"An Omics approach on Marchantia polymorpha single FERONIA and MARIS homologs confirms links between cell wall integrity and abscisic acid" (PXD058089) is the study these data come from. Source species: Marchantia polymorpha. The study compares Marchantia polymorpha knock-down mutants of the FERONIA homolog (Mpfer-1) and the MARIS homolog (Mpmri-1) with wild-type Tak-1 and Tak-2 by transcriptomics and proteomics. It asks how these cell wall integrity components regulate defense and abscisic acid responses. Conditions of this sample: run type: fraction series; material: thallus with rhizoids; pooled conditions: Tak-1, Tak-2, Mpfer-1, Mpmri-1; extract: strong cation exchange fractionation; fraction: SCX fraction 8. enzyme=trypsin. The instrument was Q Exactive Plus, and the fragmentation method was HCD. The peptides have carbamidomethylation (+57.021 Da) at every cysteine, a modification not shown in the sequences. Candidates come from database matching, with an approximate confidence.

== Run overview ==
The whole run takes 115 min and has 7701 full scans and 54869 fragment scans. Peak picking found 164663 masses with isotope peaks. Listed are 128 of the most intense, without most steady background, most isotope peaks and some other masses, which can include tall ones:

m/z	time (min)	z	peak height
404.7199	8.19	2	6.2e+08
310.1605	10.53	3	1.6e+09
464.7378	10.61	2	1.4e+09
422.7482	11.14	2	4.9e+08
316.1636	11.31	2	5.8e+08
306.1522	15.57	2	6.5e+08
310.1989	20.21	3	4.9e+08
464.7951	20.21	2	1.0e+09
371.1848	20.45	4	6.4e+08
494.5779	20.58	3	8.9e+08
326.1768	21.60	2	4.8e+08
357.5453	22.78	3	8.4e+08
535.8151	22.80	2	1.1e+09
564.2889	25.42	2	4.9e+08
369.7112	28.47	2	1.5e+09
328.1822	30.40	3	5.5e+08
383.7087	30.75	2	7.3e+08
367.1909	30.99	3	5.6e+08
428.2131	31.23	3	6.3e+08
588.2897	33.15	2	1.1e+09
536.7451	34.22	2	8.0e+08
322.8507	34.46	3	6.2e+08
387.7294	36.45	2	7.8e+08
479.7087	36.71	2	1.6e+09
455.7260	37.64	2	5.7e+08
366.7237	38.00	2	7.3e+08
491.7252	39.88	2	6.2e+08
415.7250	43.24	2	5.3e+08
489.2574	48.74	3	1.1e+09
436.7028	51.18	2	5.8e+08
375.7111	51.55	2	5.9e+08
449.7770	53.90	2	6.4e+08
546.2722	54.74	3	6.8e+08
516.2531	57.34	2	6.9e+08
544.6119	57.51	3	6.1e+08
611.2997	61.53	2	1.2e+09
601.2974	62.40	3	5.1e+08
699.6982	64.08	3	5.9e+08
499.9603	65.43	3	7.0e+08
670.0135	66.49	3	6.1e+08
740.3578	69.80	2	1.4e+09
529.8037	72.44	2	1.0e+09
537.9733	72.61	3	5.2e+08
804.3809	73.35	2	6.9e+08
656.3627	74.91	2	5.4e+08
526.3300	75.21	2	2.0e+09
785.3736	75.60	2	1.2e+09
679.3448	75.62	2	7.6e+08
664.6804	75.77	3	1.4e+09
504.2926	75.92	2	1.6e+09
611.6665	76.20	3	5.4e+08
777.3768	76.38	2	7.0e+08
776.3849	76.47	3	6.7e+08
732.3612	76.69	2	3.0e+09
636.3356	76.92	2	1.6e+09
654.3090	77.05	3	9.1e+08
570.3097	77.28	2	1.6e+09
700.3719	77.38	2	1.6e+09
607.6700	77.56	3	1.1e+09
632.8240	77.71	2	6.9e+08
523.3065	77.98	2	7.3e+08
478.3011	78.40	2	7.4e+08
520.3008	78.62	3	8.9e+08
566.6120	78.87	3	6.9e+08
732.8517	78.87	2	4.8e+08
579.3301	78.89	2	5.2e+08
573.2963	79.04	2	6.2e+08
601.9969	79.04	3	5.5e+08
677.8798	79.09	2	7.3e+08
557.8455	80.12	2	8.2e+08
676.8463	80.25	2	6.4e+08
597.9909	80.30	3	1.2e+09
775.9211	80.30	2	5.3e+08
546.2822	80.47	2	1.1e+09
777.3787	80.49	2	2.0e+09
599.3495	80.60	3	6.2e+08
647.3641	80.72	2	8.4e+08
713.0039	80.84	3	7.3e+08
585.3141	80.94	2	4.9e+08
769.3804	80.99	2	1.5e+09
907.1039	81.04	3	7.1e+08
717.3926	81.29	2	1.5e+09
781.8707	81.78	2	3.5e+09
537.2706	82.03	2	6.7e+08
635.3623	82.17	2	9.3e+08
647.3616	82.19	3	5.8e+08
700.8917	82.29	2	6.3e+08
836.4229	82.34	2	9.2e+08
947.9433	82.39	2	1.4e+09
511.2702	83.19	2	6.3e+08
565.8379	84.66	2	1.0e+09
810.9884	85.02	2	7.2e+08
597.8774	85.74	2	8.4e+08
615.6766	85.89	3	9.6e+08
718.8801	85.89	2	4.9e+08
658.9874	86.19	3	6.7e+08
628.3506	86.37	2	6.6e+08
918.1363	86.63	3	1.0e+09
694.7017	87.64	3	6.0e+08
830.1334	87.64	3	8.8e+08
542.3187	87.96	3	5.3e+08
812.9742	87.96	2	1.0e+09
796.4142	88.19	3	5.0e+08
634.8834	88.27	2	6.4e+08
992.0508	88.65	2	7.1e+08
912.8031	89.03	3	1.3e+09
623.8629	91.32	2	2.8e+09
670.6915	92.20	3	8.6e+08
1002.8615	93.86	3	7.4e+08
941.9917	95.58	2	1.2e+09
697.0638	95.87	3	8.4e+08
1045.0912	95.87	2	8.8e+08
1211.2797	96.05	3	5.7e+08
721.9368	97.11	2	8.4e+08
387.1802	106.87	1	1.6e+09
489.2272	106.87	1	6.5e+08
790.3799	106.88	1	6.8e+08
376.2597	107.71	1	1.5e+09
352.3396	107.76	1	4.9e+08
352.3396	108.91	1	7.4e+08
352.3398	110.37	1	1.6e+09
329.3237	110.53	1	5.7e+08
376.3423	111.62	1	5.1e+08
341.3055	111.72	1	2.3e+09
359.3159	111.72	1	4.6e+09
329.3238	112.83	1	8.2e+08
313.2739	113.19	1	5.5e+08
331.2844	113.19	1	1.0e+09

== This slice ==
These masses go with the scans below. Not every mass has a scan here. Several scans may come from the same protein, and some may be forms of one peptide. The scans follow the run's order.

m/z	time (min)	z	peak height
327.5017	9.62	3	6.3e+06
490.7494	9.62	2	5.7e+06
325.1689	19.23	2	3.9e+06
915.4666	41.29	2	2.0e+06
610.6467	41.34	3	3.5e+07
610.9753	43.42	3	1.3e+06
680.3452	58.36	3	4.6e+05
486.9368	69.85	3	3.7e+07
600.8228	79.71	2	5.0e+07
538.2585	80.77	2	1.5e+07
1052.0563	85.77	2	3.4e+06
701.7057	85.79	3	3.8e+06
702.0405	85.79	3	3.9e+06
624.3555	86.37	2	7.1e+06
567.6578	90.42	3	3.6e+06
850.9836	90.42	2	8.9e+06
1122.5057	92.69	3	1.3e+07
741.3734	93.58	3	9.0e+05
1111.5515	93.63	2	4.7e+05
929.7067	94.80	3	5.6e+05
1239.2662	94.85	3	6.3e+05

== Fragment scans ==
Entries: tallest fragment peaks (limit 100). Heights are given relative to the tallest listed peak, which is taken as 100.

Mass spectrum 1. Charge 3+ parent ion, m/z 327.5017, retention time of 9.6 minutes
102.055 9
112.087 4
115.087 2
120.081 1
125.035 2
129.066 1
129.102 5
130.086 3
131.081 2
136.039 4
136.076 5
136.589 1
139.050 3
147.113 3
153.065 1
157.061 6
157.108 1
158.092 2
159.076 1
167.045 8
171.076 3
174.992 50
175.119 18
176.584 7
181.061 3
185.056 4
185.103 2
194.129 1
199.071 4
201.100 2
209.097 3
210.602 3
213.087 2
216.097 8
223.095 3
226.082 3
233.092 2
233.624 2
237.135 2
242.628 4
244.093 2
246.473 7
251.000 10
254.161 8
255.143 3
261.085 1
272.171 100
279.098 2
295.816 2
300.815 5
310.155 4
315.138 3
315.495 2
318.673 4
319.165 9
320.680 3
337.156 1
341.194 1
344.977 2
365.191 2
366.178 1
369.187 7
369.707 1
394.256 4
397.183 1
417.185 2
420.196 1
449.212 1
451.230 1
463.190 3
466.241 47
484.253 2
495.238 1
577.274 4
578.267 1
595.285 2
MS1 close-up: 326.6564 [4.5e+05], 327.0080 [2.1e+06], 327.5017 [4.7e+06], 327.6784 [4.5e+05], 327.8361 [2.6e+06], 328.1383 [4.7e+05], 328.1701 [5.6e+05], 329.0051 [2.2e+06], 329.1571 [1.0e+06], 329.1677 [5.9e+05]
Best candidate: NEPRPDPR (98%)
Peak assignments: 102.055 E immonium | 112.087 R-NH3 immonium | 136.589 y2++ | 157.108 y1-H2O+ | 158.092 y1-NH3+ | 175.119 y1+ | 213.087 PD internal | 216.097 a2+ | 226.082 b2-H2O+ | 233.624 y4-H2O++ | 242.628 y4++ | 244.093 b2+ | 246.473 y6+++ | 254.161 y2-H2O+ | 255.143 y2-NH3+ | 272.171 y2+ | 320.680 y5++ | 369.187 y3-H2O+ | 466.241 y4-H2O+ | 484.253 y4+ | 577.274 b5-NH3+

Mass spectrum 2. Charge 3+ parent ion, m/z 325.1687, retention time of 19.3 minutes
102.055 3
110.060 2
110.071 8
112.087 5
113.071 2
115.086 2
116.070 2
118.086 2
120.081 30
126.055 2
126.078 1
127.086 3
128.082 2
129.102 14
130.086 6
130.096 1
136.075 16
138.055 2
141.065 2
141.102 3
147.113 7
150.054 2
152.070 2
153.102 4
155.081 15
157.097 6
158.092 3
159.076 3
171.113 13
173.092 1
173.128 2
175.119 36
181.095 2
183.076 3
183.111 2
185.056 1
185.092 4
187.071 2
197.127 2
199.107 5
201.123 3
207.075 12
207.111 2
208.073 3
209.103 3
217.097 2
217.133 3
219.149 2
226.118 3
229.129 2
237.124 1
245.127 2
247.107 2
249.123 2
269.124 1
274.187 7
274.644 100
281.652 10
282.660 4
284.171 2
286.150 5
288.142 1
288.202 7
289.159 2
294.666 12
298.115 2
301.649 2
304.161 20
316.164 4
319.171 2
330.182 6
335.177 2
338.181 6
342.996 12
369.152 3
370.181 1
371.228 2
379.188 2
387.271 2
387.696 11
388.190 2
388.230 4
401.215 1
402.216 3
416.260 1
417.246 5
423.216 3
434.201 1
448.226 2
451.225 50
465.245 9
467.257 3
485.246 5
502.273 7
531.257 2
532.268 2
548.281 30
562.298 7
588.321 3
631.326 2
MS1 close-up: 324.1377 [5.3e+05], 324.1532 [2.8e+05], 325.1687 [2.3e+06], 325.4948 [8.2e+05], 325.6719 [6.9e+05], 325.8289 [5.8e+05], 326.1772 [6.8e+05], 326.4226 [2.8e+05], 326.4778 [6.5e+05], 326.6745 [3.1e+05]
Best candidate: VVNEDEIR (65%)
Peak assignments: 102.055 E immonium | 112.087 R-NH3 immonium | 158.092 y1-NH3+ | 175.119 y1+ | 288.202 y2+ | 417.246 y3+ | 532.268 y4+

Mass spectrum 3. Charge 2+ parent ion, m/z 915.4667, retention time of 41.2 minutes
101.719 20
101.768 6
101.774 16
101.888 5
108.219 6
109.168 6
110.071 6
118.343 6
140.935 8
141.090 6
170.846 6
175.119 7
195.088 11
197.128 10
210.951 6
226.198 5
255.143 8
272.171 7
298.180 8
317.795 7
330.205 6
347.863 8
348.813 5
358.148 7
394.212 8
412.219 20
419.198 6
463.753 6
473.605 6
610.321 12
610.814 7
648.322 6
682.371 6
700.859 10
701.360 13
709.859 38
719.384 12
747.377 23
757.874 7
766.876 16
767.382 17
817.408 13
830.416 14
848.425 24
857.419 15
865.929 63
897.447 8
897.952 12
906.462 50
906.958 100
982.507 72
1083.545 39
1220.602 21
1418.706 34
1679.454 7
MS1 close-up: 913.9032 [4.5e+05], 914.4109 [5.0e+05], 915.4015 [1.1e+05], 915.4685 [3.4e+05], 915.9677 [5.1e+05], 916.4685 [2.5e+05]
Best candidate: VPTNPTHTPNLNNASPR (99%)
Peak assignments: 110.071 H immonium | 175.119 y1+ | 197.128 b2+ | 255.143 y2-NH3+ | 272.171 y2+ | 298.180 b3+ | 394.212 b4-H2O+ | 412.219 b4+ | 610.321 b6+ | 610.814 y11++ | 700.859 b13++ | 701.360 y13-NH3++ | 709.859 y13++ | 719.384 a7+ | 747.377 b7+ | 757.874 y14-H2O++ | 766.876 y14++ | 767.382 y14++ isotope | 817.408 y15++ | 830.416 b8-H2O+ | 848.425 b8+ | 857.419 y16-NH3++ | 865.929 y16++ | 906.462 precursor-H2O++ | 906.958 precursor-NH3++ | 982.507 y9+ | 1083.545 y10+ | 1220.602 y11+ | 1418.706 y13+

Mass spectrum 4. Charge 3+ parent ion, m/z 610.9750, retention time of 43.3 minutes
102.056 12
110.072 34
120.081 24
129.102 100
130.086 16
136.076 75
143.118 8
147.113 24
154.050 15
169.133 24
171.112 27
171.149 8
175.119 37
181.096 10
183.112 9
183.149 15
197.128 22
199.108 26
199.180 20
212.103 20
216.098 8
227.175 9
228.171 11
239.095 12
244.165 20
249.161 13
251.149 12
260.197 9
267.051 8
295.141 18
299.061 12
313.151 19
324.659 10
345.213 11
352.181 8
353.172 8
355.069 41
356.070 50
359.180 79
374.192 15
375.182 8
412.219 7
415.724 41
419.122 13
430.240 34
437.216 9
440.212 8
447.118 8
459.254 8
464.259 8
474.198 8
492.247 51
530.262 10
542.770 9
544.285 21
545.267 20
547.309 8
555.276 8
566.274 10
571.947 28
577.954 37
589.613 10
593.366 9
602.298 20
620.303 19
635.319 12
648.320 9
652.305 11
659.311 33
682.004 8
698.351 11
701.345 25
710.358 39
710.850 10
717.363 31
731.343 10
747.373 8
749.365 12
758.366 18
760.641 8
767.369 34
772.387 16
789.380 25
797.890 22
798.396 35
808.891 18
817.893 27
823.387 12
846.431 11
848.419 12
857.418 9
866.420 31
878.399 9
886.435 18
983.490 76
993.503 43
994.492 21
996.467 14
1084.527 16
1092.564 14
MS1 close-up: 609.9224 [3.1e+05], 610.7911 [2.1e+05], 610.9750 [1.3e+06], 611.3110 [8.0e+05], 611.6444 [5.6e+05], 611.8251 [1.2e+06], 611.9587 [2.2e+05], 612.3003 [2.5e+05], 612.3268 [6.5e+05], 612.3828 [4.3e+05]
Against scan 3, the neutral mass is about 0.98 Da heavier. Shared peaks include that scan's b2+, b4+, b7+, b8+ and y1+. Shifted by that mass, divided by the ion's charge: scan 3's b13++ to 701.345, y9+ to 983.490, y10+ to 1084.527, y13++ to 710.358, y14++ to 767.369.
Best candidate: VPTNPTHTPNLNN(deam)ASPR (70%); else VPTNPTHTPNLN(deam)NASPR (25%)
The peaks do not settle the modification site.
Peak assignments for the first candidate: 110.072 H immonium | 169.133 a2+ | 175.119 y1+ | 197.128 b2+ | 295.141 PTN-H2O internal | 313.151 PTN internal | 374.192 b7++ | 412.219 b4+ | 430.240 y4+ | 437.216 PTHT internal | 492.247 y9++ | 530.262 b10++ | 542.770 y10++ | 545.267 y5+ | 577.954 y16+++ | 602.298 y11-H2O++ | 635.319 b12-NH3++ | 659.311 y6+ | 701.345 b13++ | 710.358 y13++ | 747.373 b7+ | 758.366 y14-H2O++ | 767.369 y14++ | 772.387 y7+ | 808.891 y15-H2O++ | 817.893 y15++ | 848.419 b8+ | 857.418 y16-H2O++ | 866.420 y16++ | 886.435 y8+ | 983.490 y9+ | 1084.527 y10+

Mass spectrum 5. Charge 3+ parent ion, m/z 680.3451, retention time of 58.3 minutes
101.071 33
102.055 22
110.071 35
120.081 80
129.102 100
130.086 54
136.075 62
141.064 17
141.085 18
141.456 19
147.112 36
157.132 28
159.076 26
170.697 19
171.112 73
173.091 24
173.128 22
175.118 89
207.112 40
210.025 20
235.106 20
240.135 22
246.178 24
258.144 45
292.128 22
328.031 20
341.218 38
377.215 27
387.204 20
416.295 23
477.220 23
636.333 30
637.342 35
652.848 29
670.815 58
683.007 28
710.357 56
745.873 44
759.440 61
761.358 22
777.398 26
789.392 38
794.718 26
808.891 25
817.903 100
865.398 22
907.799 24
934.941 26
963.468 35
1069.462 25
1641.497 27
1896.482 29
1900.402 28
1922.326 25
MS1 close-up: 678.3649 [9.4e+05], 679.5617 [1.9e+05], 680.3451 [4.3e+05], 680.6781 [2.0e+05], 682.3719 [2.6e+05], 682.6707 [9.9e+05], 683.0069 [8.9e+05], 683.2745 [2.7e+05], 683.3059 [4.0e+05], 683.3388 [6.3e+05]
Best candidate: LGSFGSAN(deam)GSSNSLNSAAIKR (98%)
Peak assignments: 120.081 F immonium | 171.112 b2+ | 175.118 y1+ | 240.135 b3-H2O+ | 258.144 b3+ | 292.128 GSF internal | 387.204 b4-H2O+ | 416.295 y3+ | 652.848 y13++ | 710.357 y14++ | 745.873 y15++ | 759.440 y7+ | 789.392 y16++ | 808.891 y17-H2O++ | 817.903 y17++ | 934.941 y19++ | 963.468 y20++

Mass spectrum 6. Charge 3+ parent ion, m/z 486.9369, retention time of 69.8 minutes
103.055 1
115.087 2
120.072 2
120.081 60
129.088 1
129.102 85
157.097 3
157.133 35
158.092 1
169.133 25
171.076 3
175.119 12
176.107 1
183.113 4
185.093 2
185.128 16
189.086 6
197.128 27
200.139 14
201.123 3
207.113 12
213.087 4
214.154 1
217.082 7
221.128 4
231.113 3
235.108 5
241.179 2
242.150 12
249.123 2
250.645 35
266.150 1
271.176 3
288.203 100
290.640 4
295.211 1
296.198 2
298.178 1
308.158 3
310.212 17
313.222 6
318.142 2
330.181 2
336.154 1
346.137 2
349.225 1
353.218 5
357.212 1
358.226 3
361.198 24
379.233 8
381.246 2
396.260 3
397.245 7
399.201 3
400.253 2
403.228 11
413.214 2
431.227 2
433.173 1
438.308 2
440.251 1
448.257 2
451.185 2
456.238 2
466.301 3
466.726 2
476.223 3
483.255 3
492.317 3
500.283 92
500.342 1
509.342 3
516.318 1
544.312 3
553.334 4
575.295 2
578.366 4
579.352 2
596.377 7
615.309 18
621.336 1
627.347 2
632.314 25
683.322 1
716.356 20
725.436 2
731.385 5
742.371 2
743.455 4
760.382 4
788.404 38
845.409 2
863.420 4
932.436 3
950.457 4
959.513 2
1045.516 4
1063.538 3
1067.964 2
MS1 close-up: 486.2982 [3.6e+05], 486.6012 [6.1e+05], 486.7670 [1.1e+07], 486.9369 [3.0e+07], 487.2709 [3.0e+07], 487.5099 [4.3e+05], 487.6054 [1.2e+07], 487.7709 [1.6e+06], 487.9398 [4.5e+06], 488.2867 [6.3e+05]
Best candidate: AKPVLSFTDPDIR (98%)
Peak assignments: 120.081 F immonium | 158.092 y1-NH3+ | 169.133 PV-CO internal | 175.119 y1+ | 183.113 b2-NH3+ | 185.093 DP-CO internal | 189.086 TD-CO internal | 197.128 PV internal | 200.139 b2+ | 201.123 LS internal | 207.113 SF-CO internal | 213.087 DP internal | 217.082 TD internal | 221.128 FT-CO internal | 231.113 FT-H2O internal | 235.108 SF internal | 249.123 FT internal | 250.645 y4++ | 271.176 y2-NH3+ | 288.203 y2+ | 308.158 y5++ | 310.212 PVL internal | 318.142 SFT-H2O internal | 336.154 SFT internal | 379.233 b4-NH3+ | 396.260 b4+ | 397.245 PVLS internal | 403.228 y3+ | 438.308 KPVL internal | 451.185 SFTD internal | 466.726 y8-H2O++ | 483.255 y4-NH3+ | 492.317 b5-NH3+ | 500.283 y4+ | 509.342 b5+ | 544.312 PVLSF internal | 578.366 b6-H2O+ | 579.352 b6-NH3+ | 596.377 b6+ | 615.309 y5+ | 716.356 y6+ | 725.436 b7-H2O+ | 845.409 y7-H2O+ | 863.420 y7+ | 950.457 y8+ | 959.513 b9+ | 1063.538 y9+
Looks chimeric with: ALGVGVDWR [z=2] - 185.128 b2+ | 242.150 b3+ | 361.198 y2+ | 476.223 y3+ | 575.295 y4+ | 632.314 y5+ | 731.385 y6+ | 788.404 y7+

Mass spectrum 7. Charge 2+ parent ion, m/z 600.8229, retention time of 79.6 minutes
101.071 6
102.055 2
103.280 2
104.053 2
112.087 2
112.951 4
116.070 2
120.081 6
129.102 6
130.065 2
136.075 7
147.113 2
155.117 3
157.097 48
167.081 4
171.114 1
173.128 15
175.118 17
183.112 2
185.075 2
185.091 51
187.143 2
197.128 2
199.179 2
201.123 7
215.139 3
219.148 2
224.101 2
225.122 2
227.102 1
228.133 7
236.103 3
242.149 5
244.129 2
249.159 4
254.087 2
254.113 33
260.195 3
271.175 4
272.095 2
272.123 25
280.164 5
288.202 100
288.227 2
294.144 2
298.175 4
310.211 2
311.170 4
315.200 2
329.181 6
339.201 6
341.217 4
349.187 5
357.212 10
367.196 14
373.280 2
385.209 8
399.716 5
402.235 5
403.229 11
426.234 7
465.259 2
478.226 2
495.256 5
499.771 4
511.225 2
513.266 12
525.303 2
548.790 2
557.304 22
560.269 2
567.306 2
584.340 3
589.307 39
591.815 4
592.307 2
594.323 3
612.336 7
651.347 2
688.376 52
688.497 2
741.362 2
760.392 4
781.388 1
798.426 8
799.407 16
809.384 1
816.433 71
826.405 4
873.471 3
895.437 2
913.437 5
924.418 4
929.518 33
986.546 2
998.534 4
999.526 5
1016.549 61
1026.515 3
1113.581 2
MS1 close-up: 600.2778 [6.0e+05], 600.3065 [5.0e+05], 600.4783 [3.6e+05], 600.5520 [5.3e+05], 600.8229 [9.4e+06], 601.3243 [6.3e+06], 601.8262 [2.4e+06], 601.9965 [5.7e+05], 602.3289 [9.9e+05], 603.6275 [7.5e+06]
Best candidate: SPSLQVWDLR (99%)
Peak assignments: 101.071 Q immonium | 112.087 R-NH3 immonium | 157.097 a2+ | 167.081 b2-H2O+ | 173.128 SL-CO internal | 175.118 y1+ | 183.112 SL-H2O internal | 185.091 b2+ | 201.123 SL internal | 228.133 QV internal | 242.149 LQ internal | 244.129 a3+ | 254.113 b3-H2O+ | 271.175 y2-NH3+ | 272.123 b3+ | 280.164 PSL-H2O internal | 288.202 y2+ | 298.175 PSL internal | 311.170 SLQ-H2O internal | 329.181 SLQ internal | 341.217 LQV internal | 357.212 a4+ | 367.196 b4-H2O+ | 385.209 b4+ | 399.716 y6-H2O++ | 403.229 y3+ | 426.234 PSLQ internal | 465.259 y7++ | 495.256 b5-H2O+ | 499.771 y8-H2O++ | 513.266 b5+ | 525.303 PSLQV internal | 548.790 y9-NH3++ | 557.304 y9++ | 584.340 a6+ | 589.307 y4+ | 591.815 precursor-H2O++ | 592.307 precursor-NH3++ | 594.323 b6-H2O+ | 612.336 b6+ | 688.376 y5+ | 781.388 b7-NH3+ | 799.407 y6-NH3+ | 816.433 y6+ | 913.437 b8+ | 929.518 y7+ | 998.534 y8-H2O+ | 999.526 y8-NH3+ | 1016.549 y8+ | 1026.515 b9+

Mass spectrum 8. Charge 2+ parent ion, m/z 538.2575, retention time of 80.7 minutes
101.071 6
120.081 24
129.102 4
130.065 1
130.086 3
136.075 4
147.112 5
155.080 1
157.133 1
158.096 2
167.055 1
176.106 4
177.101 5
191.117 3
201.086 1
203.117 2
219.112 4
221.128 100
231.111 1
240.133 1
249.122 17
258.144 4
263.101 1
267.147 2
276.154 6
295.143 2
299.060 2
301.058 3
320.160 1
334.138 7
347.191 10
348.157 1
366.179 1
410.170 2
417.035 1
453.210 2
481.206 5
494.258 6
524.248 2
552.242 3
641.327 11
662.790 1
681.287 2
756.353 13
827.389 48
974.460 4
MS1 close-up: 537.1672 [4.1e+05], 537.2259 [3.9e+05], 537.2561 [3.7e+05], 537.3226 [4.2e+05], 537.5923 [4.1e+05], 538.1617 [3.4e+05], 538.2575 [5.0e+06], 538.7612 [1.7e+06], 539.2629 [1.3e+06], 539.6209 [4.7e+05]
Best candidate: TFADFFAEK (99%)
Peak assignments: 120.081 F immonium | 129.102 y1-H2O+ | 130.086 y1-NH3+ | 147.112 y1+ | 191.117 FA-CO internal | 201.086 AE internal | 219.112 FA internal | 221.128 a2+ | 231.111 b2-H2O+ | 249.122 b2+ | 258.144 y2-H2O+ | 263.101 DF internal | 267.147 FF-CO internal | 276.154 y2+ | 295.143 FF internal | 320.160 b3+ | 334.138 FAD internal | 347.191 y3+ | 348.157 FAE internal | 366.179 FFA internal | 410.170 DFF internal | 481.206 FADF internal | 494.258 y4+ | 641.327 y5+ | 756.353 y6+ | 827.389 y7+ | 974.460 y8+

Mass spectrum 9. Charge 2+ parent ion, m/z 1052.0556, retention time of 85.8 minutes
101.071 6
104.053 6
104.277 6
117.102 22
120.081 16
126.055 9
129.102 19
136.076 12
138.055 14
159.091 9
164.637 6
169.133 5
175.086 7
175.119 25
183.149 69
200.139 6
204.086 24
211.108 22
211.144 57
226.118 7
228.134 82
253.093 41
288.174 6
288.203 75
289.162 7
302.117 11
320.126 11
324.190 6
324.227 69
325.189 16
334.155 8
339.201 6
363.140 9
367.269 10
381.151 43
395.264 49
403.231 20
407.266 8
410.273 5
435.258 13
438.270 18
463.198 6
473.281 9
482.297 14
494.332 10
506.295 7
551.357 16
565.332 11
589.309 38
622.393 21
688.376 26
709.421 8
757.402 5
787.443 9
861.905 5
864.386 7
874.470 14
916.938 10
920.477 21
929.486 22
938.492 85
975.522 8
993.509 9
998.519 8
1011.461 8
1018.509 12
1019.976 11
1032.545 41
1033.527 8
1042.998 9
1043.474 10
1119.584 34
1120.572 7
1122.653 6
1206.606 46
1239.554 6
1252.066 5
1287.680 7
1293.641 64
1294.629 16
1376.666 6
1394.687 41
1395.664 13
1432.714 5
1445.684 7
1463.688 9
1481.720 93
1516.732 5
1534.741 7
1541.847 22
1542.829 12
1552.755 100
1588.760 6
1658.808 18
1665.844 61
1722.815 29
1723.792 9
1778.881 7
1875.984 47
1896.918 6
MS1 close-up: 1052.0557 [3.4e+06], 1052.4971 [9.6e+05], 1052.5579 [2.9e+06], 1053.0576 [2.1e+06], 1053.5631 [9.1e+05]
Best candidate: VQPILASTSSSGTSVVWDLR (99%)
Peak assignments: 101.071 Q immonium | 159.091 W immonium | 175.119 y1+ | 183.149 PI-CO internal | 200.139 a2+ | 211.108 b2-NH3+ | 211.144 PI internal | 226.118 QP internal | 228.134 b2+ | 288.203 y2+ | 324.227 PIL internal | 325.189 b3+ | 339.201 QPI internal | 395.264 PILA internal | 403.231 y3+ | 410.273 a4+ | 438.270 b4+ | 482.297 PILAS internal | 551.357 b5+ | 589.309 y4+ | 622.393 b6+ | 688.376 y5+ | 709.421 b7+ | 787.443 y6+ | 874.470 y7+ | 929.486 y18-H2O++ | 938.492 y18++ | 975.522 y8+ | 993.509 y19-H2O++ | 1032.545 y9+ | 1119.584 y10+ | 1206.606 y11+ | 1293.641 y12+ | 1376.666 y13-H2O+ | 1394.687 y13+ | 1481.720 y14+ | 1534.741 y15-H2O+ | 1552.755 y15+ | 1665.844 y16+ | 1875.984 y18+

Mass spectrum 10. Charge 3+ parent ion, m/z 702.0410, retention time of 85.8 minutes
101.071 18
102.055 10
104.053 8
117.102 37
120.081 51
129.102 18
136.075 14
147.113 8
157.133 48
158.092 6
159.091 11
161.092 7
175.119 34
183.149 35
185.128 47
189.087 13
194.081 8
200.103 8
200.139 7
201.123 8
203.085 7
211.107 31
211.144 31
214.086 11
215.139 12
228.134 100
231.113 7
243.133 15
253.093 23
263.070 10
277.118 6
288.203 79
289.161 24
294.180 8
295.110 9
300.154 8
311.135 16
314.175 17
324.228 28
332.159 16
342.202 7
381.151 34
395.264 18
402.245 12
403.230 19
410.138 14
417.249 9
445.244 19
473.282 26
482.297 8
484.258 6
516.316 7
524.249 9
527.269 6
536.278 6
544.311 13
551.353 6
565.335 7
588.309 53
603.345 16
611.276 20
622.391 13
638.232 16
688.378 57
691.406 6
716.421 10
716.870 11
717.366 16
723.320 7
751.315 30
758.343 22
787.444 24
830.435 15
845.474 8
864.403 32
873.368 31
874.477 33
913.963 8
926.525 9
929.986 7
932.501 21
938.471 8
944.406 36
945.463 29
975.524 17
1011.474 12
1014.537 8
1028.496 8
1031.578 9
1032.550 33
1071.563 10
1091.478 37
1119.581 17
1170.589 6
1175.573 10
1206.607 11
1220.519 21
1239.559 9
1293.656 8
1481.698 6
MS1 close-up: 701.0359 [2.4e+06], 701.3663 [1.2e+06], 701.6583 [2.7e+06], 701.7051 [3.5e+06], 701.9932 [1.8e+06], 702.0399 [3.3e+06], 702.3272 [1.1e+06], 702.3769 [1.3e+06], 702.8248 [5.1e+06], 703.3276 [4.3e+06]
Best candidate: VQPILASTSSSGTSVVWDLR picked at isotope +1 (99%)
Peak assignments: 101.071 Q immonium | 158.092 y1-NH3+ | 159.091 W immonium | 175.119 y1+ | 200.139 a2+ | 211.107 b2-NH3+ | 228.134 b2+ | 288.203 y2+ | 324.228 PIL internal | 395.264 PILA internal | 403.230 y3+ | 482.297 PILAS internal | 551.353 b5+ | 622.391 b6+ | 688.378 y5+ | 691.406 b7-H2O+ | 787.444 y6+ | 874.477 y7+ | 929.986 y18-NH3++ | 975.524 y8+ | 1014.537 y9-H2O+ | 1032.550 y9+ | 1071.563 b11+ | 1119.581 y10+ | 1206.607 y11+

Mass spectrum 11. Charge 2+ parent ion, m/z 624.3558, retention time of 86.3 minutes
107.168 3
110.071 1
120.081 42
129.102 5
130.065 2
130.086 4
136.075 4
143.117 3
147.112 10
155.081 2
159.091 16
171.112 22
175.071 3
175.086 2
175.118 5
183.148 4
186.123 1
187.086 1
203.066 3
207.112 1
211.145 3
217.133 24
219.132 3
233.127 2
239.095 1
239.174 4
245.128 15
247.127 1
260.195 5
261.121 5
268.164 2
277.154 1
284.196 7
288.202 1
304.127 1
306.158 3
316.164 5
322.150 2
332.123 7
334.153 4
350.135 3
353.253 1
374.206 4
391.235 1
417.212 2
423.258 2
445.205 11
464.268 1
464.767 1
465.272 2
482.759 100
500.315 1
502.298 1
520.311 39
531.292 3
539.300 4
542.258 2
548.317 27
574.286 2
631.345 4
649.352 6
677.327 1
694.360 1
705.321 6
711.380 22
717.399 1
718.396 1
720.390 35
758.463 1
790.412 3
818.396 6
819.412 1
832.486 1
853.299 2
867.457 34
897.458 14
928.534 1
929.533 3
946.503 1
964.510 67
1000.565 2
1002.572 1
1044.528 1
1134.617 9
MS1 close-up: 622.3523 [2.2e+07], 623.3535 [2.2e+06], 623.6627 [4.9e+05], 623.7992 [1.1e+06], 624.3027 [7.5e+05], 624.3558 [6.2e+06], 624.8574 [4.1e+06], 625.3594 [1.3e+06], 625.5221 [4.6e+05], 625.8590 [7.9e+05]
Best candidate: IGLPFAEPYLK (99%)
Peak assignments: 120.081 F immonium | 129.102 y1-H2O+ | 130.086 y1-NH3+ | 136.075 Y immonium | 143.117 a2+ | 147.112 y1+ | 171.112 b2+ | 183.148 LP-CO internal | 211.145 LP internal | 217.133 PF-CO internal | 233.127 PY-CO internal | 245.128 PF internal | 260.195 y2+ | 261.121 PY internal | 268.164 GLP internal | 277.154 YL internal | 284.196 b3+ | 316.164 PFA internal | 374.206 PYL internal | 423.258 y3+ | 445.205 PFAE internal | 482.759 y8++ | 502.298 y4-H2O+ | 520.311 y4+ | 539.300 y9++ | 542.258 PFAEP internal | 631.345 y5-H2O+ | 649.352 y5+ | 705.321 PFAEPY internal | 720.390 y6+ | 867.457 y7+ | 946.503 y8-H2O+ | 964.510 y8+ | 1134.617 y10+
Looks chimeric with: DSFWYPYIR [z=2] - 175.118 y1+ | 203.066 b2+ | 288.202 y2+ | 350.135 b3+ | 548.317 y4+ | 711.380 y5+ | 897.458 y6+ | 1044.528 y7+

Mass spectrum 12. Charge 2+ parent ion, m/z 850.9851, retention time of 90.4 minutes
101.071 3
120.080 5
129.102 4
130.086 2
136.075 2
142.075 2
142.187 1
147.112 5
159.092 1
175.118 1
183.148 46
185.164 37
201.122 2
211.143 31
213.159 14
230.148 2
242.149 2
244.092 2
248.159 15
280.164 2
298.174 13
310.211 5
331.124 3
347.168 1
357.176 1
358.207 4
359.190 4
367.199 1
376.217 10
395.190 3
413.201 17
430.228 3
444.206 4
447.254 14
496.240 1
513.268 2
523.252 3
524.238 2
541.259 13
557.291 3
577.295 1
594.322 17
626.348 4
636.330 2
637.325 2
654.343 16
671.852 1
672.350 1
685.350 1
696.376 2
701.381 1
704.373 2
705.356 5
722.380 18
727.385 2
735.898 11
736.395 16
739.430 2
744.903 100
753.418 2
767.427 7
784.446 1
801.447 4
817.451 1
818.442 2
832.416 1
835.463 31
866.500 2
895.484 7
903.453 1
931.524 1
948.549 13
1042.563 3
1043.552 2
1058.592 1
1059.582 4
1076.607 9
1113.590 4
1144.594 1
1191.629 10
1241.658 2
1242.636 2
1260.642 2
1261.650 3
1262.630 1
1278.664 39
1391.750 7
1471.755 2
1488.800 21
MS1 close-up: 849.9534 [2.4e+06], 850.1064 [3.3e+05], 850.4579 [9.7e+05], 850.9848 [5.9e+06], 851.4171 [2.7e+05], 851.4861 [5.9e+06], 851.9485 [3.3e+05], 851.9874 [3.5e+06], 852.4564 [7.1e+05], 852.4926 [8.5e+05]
Best candidate: VIPLSDQILQFAQTK (99%)
Peak assignments: 101.071 Q immonium | 120.080 F immonium | 129.102 y1-H2O+ | 130.086 y1-NH3+ | 147.112 y1+ | 183.148 IP-CO internal | 185.164 a2+ | 201.122 LS internal | 211.143 IP internal | 213.159 b2+ | 230.148 y2-H2O+ | 242.149 QI internal | 244.092 DQ internal | 248.159 y2+ | 280.164 PLS-H2O internal | 298.174 PLS internal | 310.211 b3+ | 331.124 SDQ internal | 347.168 QFA internal | 357.176 DQI internal | 358.207 y3-H2O+ | 359.190 y3-NH3+ | 376.217 y3+ | 413.201 PLSD internal | 430.228 y4-NH3+ | 444.206 LSDQ internal | 447.254 y4+ | 541.259 PLSDQ internal | 577.295 y5-NH3+ | 594.322 y5+ | 654.343 PLSDQI internal | 696.376 y12++ | 704.373 y6-H2O+ | 705.356 y6-NH3+ | 722.380 y6+ | 735.898 y13-H2O++ | 736.395 y13-H2O++ isotope | 744.903 y13++ | 753.418 b7+ | 801.447 y14++ | 817.451 y7-H2O+ | 818.442 y7-NH3+ | 835.463 y7+ | 866.500 b8+ | 931.524 y8-NH3+ | 948.549 y8+ | 1058.592 y9-H2O+ | 1059.582 y9-NH3+ | 1076.607 y9+ | 1191.629 y10+ | 1260.642 y11-H2O+ | 1278.664 y11+ | 1391.750 y12+ | 1488.800 y13+

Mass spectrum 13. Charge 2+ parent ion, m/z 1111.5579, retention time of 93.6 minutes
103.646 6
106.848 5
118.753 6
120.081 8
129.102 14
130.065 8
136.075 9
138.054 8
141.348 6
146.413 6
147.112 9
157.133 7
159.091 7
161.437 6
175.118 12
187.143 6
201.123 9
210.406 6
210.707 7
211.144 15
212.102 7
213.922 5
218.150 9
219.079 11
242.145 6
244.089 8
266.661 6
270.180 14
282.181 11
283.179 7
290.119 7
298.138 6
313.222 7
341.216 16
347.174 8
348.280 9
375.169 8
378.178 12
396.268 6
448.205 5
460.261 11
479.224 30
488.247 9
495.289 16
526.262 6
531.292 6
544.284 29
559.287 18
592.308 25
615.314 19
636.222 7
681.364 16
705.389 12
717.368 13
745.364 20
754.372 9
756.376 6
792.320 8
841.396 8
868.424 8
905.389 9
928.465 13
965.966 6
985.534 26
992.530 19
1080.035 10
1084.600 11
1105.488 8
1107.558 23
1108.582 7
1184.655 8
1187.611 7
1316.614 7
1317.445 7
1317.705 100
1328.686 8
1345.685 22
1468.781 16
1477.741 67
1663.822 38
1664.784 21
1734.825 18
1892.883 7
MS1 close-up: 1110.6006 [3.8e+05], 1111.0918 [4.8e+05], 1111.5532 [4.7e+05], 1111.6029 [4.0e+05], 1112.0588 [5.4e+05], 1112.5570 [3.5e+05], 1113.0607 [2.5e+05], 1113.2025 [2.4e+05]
Best candidate: GVLAM(ox)AWCPIDSSLLLTCAK (99%)
Peak assignments: 129.102 a2+ | 147.112 y1+ | 159.091 W immonium | 201.123 y2-NH3+ | 211.144 PI internal | 218.150 y2+ | 219.079 AM(ox) internal | 270.180 b3+ | 313.222 a4+ | 341.216 b4+ | 375.169 LTC internal | 378.178 y3+ | 479.224 y4+ | 488.247 b5+ | 495.289 b6-CH4SO+ | 531.292 a6+ | 559.287 b6+ | 592.308 y5+ | 681.364 b7-CH4SO+ | 705.389 y6+ | 717.368 a7+ | 745.364 b7+ | 841.396 b8-CH4SO+ | 905.389 b8+ | 992.530 y9+ | 1107.558 y10+ | 1317.705 y12+ | 1477.741 y13+ | 1663.822 y14+ | 1734.825 y15+

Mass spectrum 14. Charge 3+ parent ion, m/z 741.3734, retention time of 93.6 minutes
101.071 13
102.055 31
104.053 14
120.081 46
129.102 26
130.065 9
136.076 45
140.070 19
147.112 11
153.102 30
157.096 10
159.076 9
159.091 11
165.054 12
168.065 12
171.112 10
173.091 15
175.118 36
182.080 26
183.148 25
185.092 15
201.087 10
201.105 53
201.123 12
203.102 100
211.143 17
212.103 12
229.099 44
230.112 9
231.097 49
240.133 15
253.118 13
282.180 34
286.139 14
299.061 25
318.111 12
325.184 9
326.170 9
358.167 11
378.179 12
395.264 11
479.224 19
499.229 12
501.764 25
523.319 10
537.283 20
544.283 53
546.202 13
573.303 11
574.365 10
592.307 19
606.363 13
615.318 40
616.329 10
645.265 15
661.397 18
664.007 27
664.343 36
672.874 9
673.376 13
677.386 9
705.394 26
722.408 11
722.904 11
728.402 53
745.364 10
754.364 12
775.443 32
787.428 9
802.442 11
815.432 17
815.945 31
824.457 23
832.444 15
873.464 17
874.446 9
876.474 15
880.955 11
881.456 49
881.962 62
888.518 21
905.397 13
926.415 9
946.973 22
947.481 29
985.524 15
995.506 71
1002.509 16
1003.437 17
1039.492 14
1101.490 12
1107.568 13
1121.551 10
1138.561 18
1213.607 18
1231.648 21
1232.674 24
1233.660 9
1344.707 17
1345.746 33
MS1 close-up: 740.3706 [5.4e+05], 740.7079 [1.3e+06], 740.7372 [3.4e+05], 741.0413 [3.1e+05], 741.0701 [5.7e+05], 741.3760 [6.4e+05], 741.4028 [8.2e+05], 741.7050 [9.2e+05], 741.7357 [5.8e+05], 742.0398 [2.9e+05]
The same neutral mass as scan 13, at another charge and at about the same time. The peaks in common include that scan's b7+, b8+, y1+, y3+, y4+, y5+, y6+ and y10+.
Best candidate: GVLAM(ox)AWCPIDSSLLLTCAK (90%)
Peak assignments: 104.053 M immonium | 129.102 a2+ | 147.112 y1+ | 157.096 b2+ | 159.091 W immonium | 201.123 y2-NH3+ | 378.179 y3+ | 479.224 y4+ | 592.307 y5+ | 705.394 y6+ | 745.364 b7+ | 905.397 b8+ | 1107.568 y10+

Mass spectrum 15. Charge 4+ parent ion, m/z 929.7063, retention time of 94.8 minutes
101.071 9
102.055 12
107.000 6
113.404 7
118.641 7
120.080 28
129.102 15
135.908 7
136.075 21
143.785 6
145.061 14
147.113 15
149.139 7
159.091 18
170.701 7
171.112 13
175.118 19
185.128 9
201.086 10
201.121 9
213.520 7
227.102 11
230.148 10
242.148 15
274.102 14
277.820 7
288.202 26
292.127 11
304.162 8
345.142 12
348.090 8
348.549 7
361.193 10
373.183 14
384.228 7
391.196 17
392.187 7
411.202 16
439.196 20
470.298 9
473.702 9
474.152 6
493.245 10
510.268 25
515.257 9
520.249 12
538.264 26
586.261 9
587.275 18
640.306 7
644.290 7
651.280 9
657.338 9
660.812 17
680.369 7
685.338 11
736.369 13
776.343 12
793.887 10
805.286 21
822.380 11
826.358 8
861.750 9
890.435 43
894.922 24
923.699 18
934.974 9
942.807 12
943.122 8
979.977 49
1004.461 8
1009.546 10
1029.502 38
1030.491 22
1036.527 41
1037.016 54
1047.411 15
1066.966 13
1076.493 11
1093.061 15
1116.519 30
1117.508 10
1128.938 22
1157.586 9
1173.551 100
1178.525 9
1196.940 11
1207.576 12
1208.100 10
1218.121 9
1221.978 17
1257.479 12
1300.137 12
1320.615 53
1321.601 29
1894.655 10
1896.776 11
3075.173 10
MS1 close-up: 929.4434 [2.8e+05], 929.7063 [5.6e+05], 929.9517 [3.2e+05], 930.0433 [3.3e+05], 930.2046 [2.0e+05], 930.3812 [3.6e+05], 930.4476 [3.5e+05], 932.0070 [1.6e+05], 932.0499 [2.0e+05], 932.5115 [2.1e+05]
Best candidate: CSTLQWNPENATQLIVASDDDRSPSLQVWDLR picked at isotope +1 (85%); else CSTLQWNPENATQ(deam)LIVASDDDRSPSLQVWDLR (5%)
The extra dalton could be deamidation or an isotope peak.
Peak assignments for the first candidate: 101.071 Q immonium | 102.055 E immonium | 159.091 W immonium | 175.118 y1+ | 288.202 y2+ | 776.343 b6+ | 793.887 y13++ | 894.922 y15++ | 979.977 y17++ | 1036.527 y18++ | 1093.061 y19++ | 1300.137 y23++

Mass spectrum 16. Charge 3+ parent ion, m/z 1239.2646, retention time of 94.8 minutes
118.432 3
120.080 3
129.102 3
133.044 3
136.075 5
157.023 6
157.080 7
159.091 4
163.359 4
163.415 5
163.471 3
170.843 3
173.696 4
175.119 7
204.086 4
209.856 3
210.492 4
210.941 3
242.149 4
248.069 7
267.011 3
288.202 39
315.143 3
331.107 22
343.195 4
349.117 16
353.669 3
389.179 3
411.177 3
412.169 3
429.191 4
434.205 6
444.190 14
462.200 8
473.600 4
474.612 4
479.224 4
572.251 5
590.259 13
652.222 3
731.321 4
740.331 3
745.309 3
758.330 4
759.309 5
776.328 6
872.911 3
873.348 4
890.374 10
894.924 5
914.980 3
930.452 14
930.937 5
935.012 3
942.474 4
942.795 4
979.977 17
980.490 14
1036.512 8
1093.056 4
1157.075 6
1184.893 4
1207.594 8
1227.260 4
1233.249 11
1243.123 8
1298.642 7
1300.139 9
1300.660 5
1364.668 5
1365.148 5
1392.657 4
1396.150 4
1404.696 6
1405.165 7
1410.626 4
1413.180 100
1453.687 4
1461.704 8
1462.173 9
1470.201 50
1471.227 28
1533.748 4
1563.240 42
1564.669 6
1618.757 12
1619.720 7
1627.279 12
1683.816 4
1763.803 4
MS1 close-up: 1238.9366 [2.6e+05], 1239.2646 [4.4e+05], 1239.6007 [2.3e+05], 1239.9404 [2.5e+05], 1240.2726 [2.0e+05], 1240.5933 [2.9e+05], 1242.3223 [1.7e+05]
Best candidate: CSTLQWNPENATQLIVASDDDRSPSLQVWDLR picked at isotope +1 (99%)
Peak assignments: 133.044 a1+ | 159.091 W immonium | 175.119 y1+ | 242.149 LQ internal | 248.069 b2+ | 288.202 y2+ | 315.143 QW internal | 331.107 b3-H2O+ | 343.195 TLQ internal | 349.117 b3+ | 434.205 a4+ | 444.190 b4-H2O+ | 462.200 b4+ | 572.251 b5-H2O+ | 590.259 b5+ | 758.330 b6-H2O+ | 759.309 b6-NH3+ | 776.328 b6+ | 873.348 b7-NH3+ | 890.374 b7+ | 894.924 y15++ | 930.452 y16++ | 979.977 y17++ | 1036.512 y18++ | 1093.056 y19++ | 1157.075 y20++ | 1207.594 y21++ | 1233.249 precursor-NH3+++ | 1243.123 y22++ | 1300.139 y23++ | 1364.668 y24++ | 1404.696 y25-NH3++ | 1413.180 y25++ | 1461.704 y26-NH3++ | 1470.201 y26++ | 1563.240 y27++ | 1618.757 y28-NH3++ | 1627.279 y28++ | 1683.816 y29++

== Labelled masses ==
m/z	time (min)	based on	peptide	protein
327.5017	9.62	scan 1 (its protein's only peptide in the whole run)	NEPRPDPR	Arf-GAP domain-containing protein (A0A176WNZ8) (rests on one peptide)
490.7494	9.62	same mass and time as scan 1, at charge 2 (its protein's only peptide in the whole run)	NEPRPDPR	Arf-GAP domain-containing protein (A0A176WNZ8) (rests on one peptide)
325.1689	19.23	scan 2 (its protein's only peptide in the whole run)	VVNEDEIR (uncertain)	Uncharacterized protein (A0A176VS66), if the peptide is right (rests on one peptide)
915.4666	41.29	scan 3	VPTNPTHTPNLNNASPR	Sec16 Sec23-binding domain-containing protein (A0AAF6BXV6)
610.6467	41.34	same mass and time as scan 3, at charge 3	VPTNPTHTPNLNNASPR	Sec16 Sec23-binding domain-containing protein (A0AAF6BXV6)
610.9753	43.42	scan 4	VPTNPTHTPNLNN(deam)ASPR (site uncertain)	Sec16 Sec23-binding domain-containing protein (A0AAF6BXV6)
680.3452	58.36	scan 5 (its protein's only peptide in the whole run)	LGSFGSAN(deam)GSSNSLNSAAIKR	Arf-GAP domain-containing protein (A0A176WNZ8) (rests on one peptide)
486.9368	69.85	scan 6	AKPVLSFTDPDIR	Sec16 Sec23-binding domain-containing protein (A0AAF6BXV6)
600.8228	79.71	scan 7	SPSLQVWDLR	Sec16 Sec23-binding domain-containing protein (A0AAF6BXV6)
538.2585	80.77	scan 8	TFADFFAEK	GDSL esterase/lipase (A0A176WCY0)
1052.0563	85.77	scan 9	VQPILASTSSSGTSVVWDLR	Sec16 Sec23-binding domain-containing protein (A0AAF6BXV6)
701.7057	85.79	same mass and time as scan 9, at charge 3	VQPILASTSSSGTSVVWDLR	Sec16 Sec23-binding domain-containing protein (A0AAF6BXV6)
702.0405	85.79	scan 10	VQPILASTSSSGTSVVWDLR picked at isotope +1	Sec16 Sec23-binding domain-containing protein (A0AAF6BXV6)
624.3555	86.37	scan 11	IGLPFAEPYLK	GDSL esterase/lipase (A0A176WCY0)
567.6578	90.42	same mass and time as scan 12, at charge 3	VIPLSDQILQFAQTK	GDSL esterase/lipase (A0A176WCY0)
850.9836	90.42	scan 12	VIPLSDQILQFAQTK	GDSL esterase/lipase (A0A176WCY0)
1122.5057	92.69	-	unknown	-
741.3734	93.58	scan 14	GVLAM(ox)AWCPIDSSLLLTCAK	Sec16 Sec23-binding domain-containing protein (A0AAF6BXV6)
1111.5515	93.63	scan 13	GVLAM(ox)AWCPIDSSLLLTCAK	Sec16 Sec23-binding domain-containing protein (A0AAF6BXV6)
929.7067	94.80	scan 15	CSTLQWNPENATQLIVASDDDRSPSLQVWDLR picked at isotope +1	Sec16 Sec23-binding domain-containing protein (A0AAF6BXV6)
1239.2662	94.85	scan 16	CSTLQWNPENATQLIVASDDDRSPSLQVWDLR picked at isotope +1	Sec16 Sec23-binding domain-containing protein (A0AAF6BXV6)

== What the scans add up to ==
- Scans 1 and 5: 2 peptides of Arf-GAP domain-containing protein (AXG93_1054s1260, A0A176WNZ8). These scans cover residues 246-253 and 447-467 of its 837 residues.
- Scans 3, 4, 6, 7, 9, 10, 13, 14, 15 and 16: 6 peptides of Sec16 Sec23-binding domain-containing protein (Mp_7g09730, A0AAF6BXV6). These scans cover residues 156-172, 184-203, 205-217, 220-251 and 266-285 of its 1165 residues.
- Scans 8, 11 and 12: 3 peptides of GDSL esterase/lipase (AXG93_3902s1080, A0A176WCY0). These scans cover residues 116-135 and 165-179 of its 405 residues.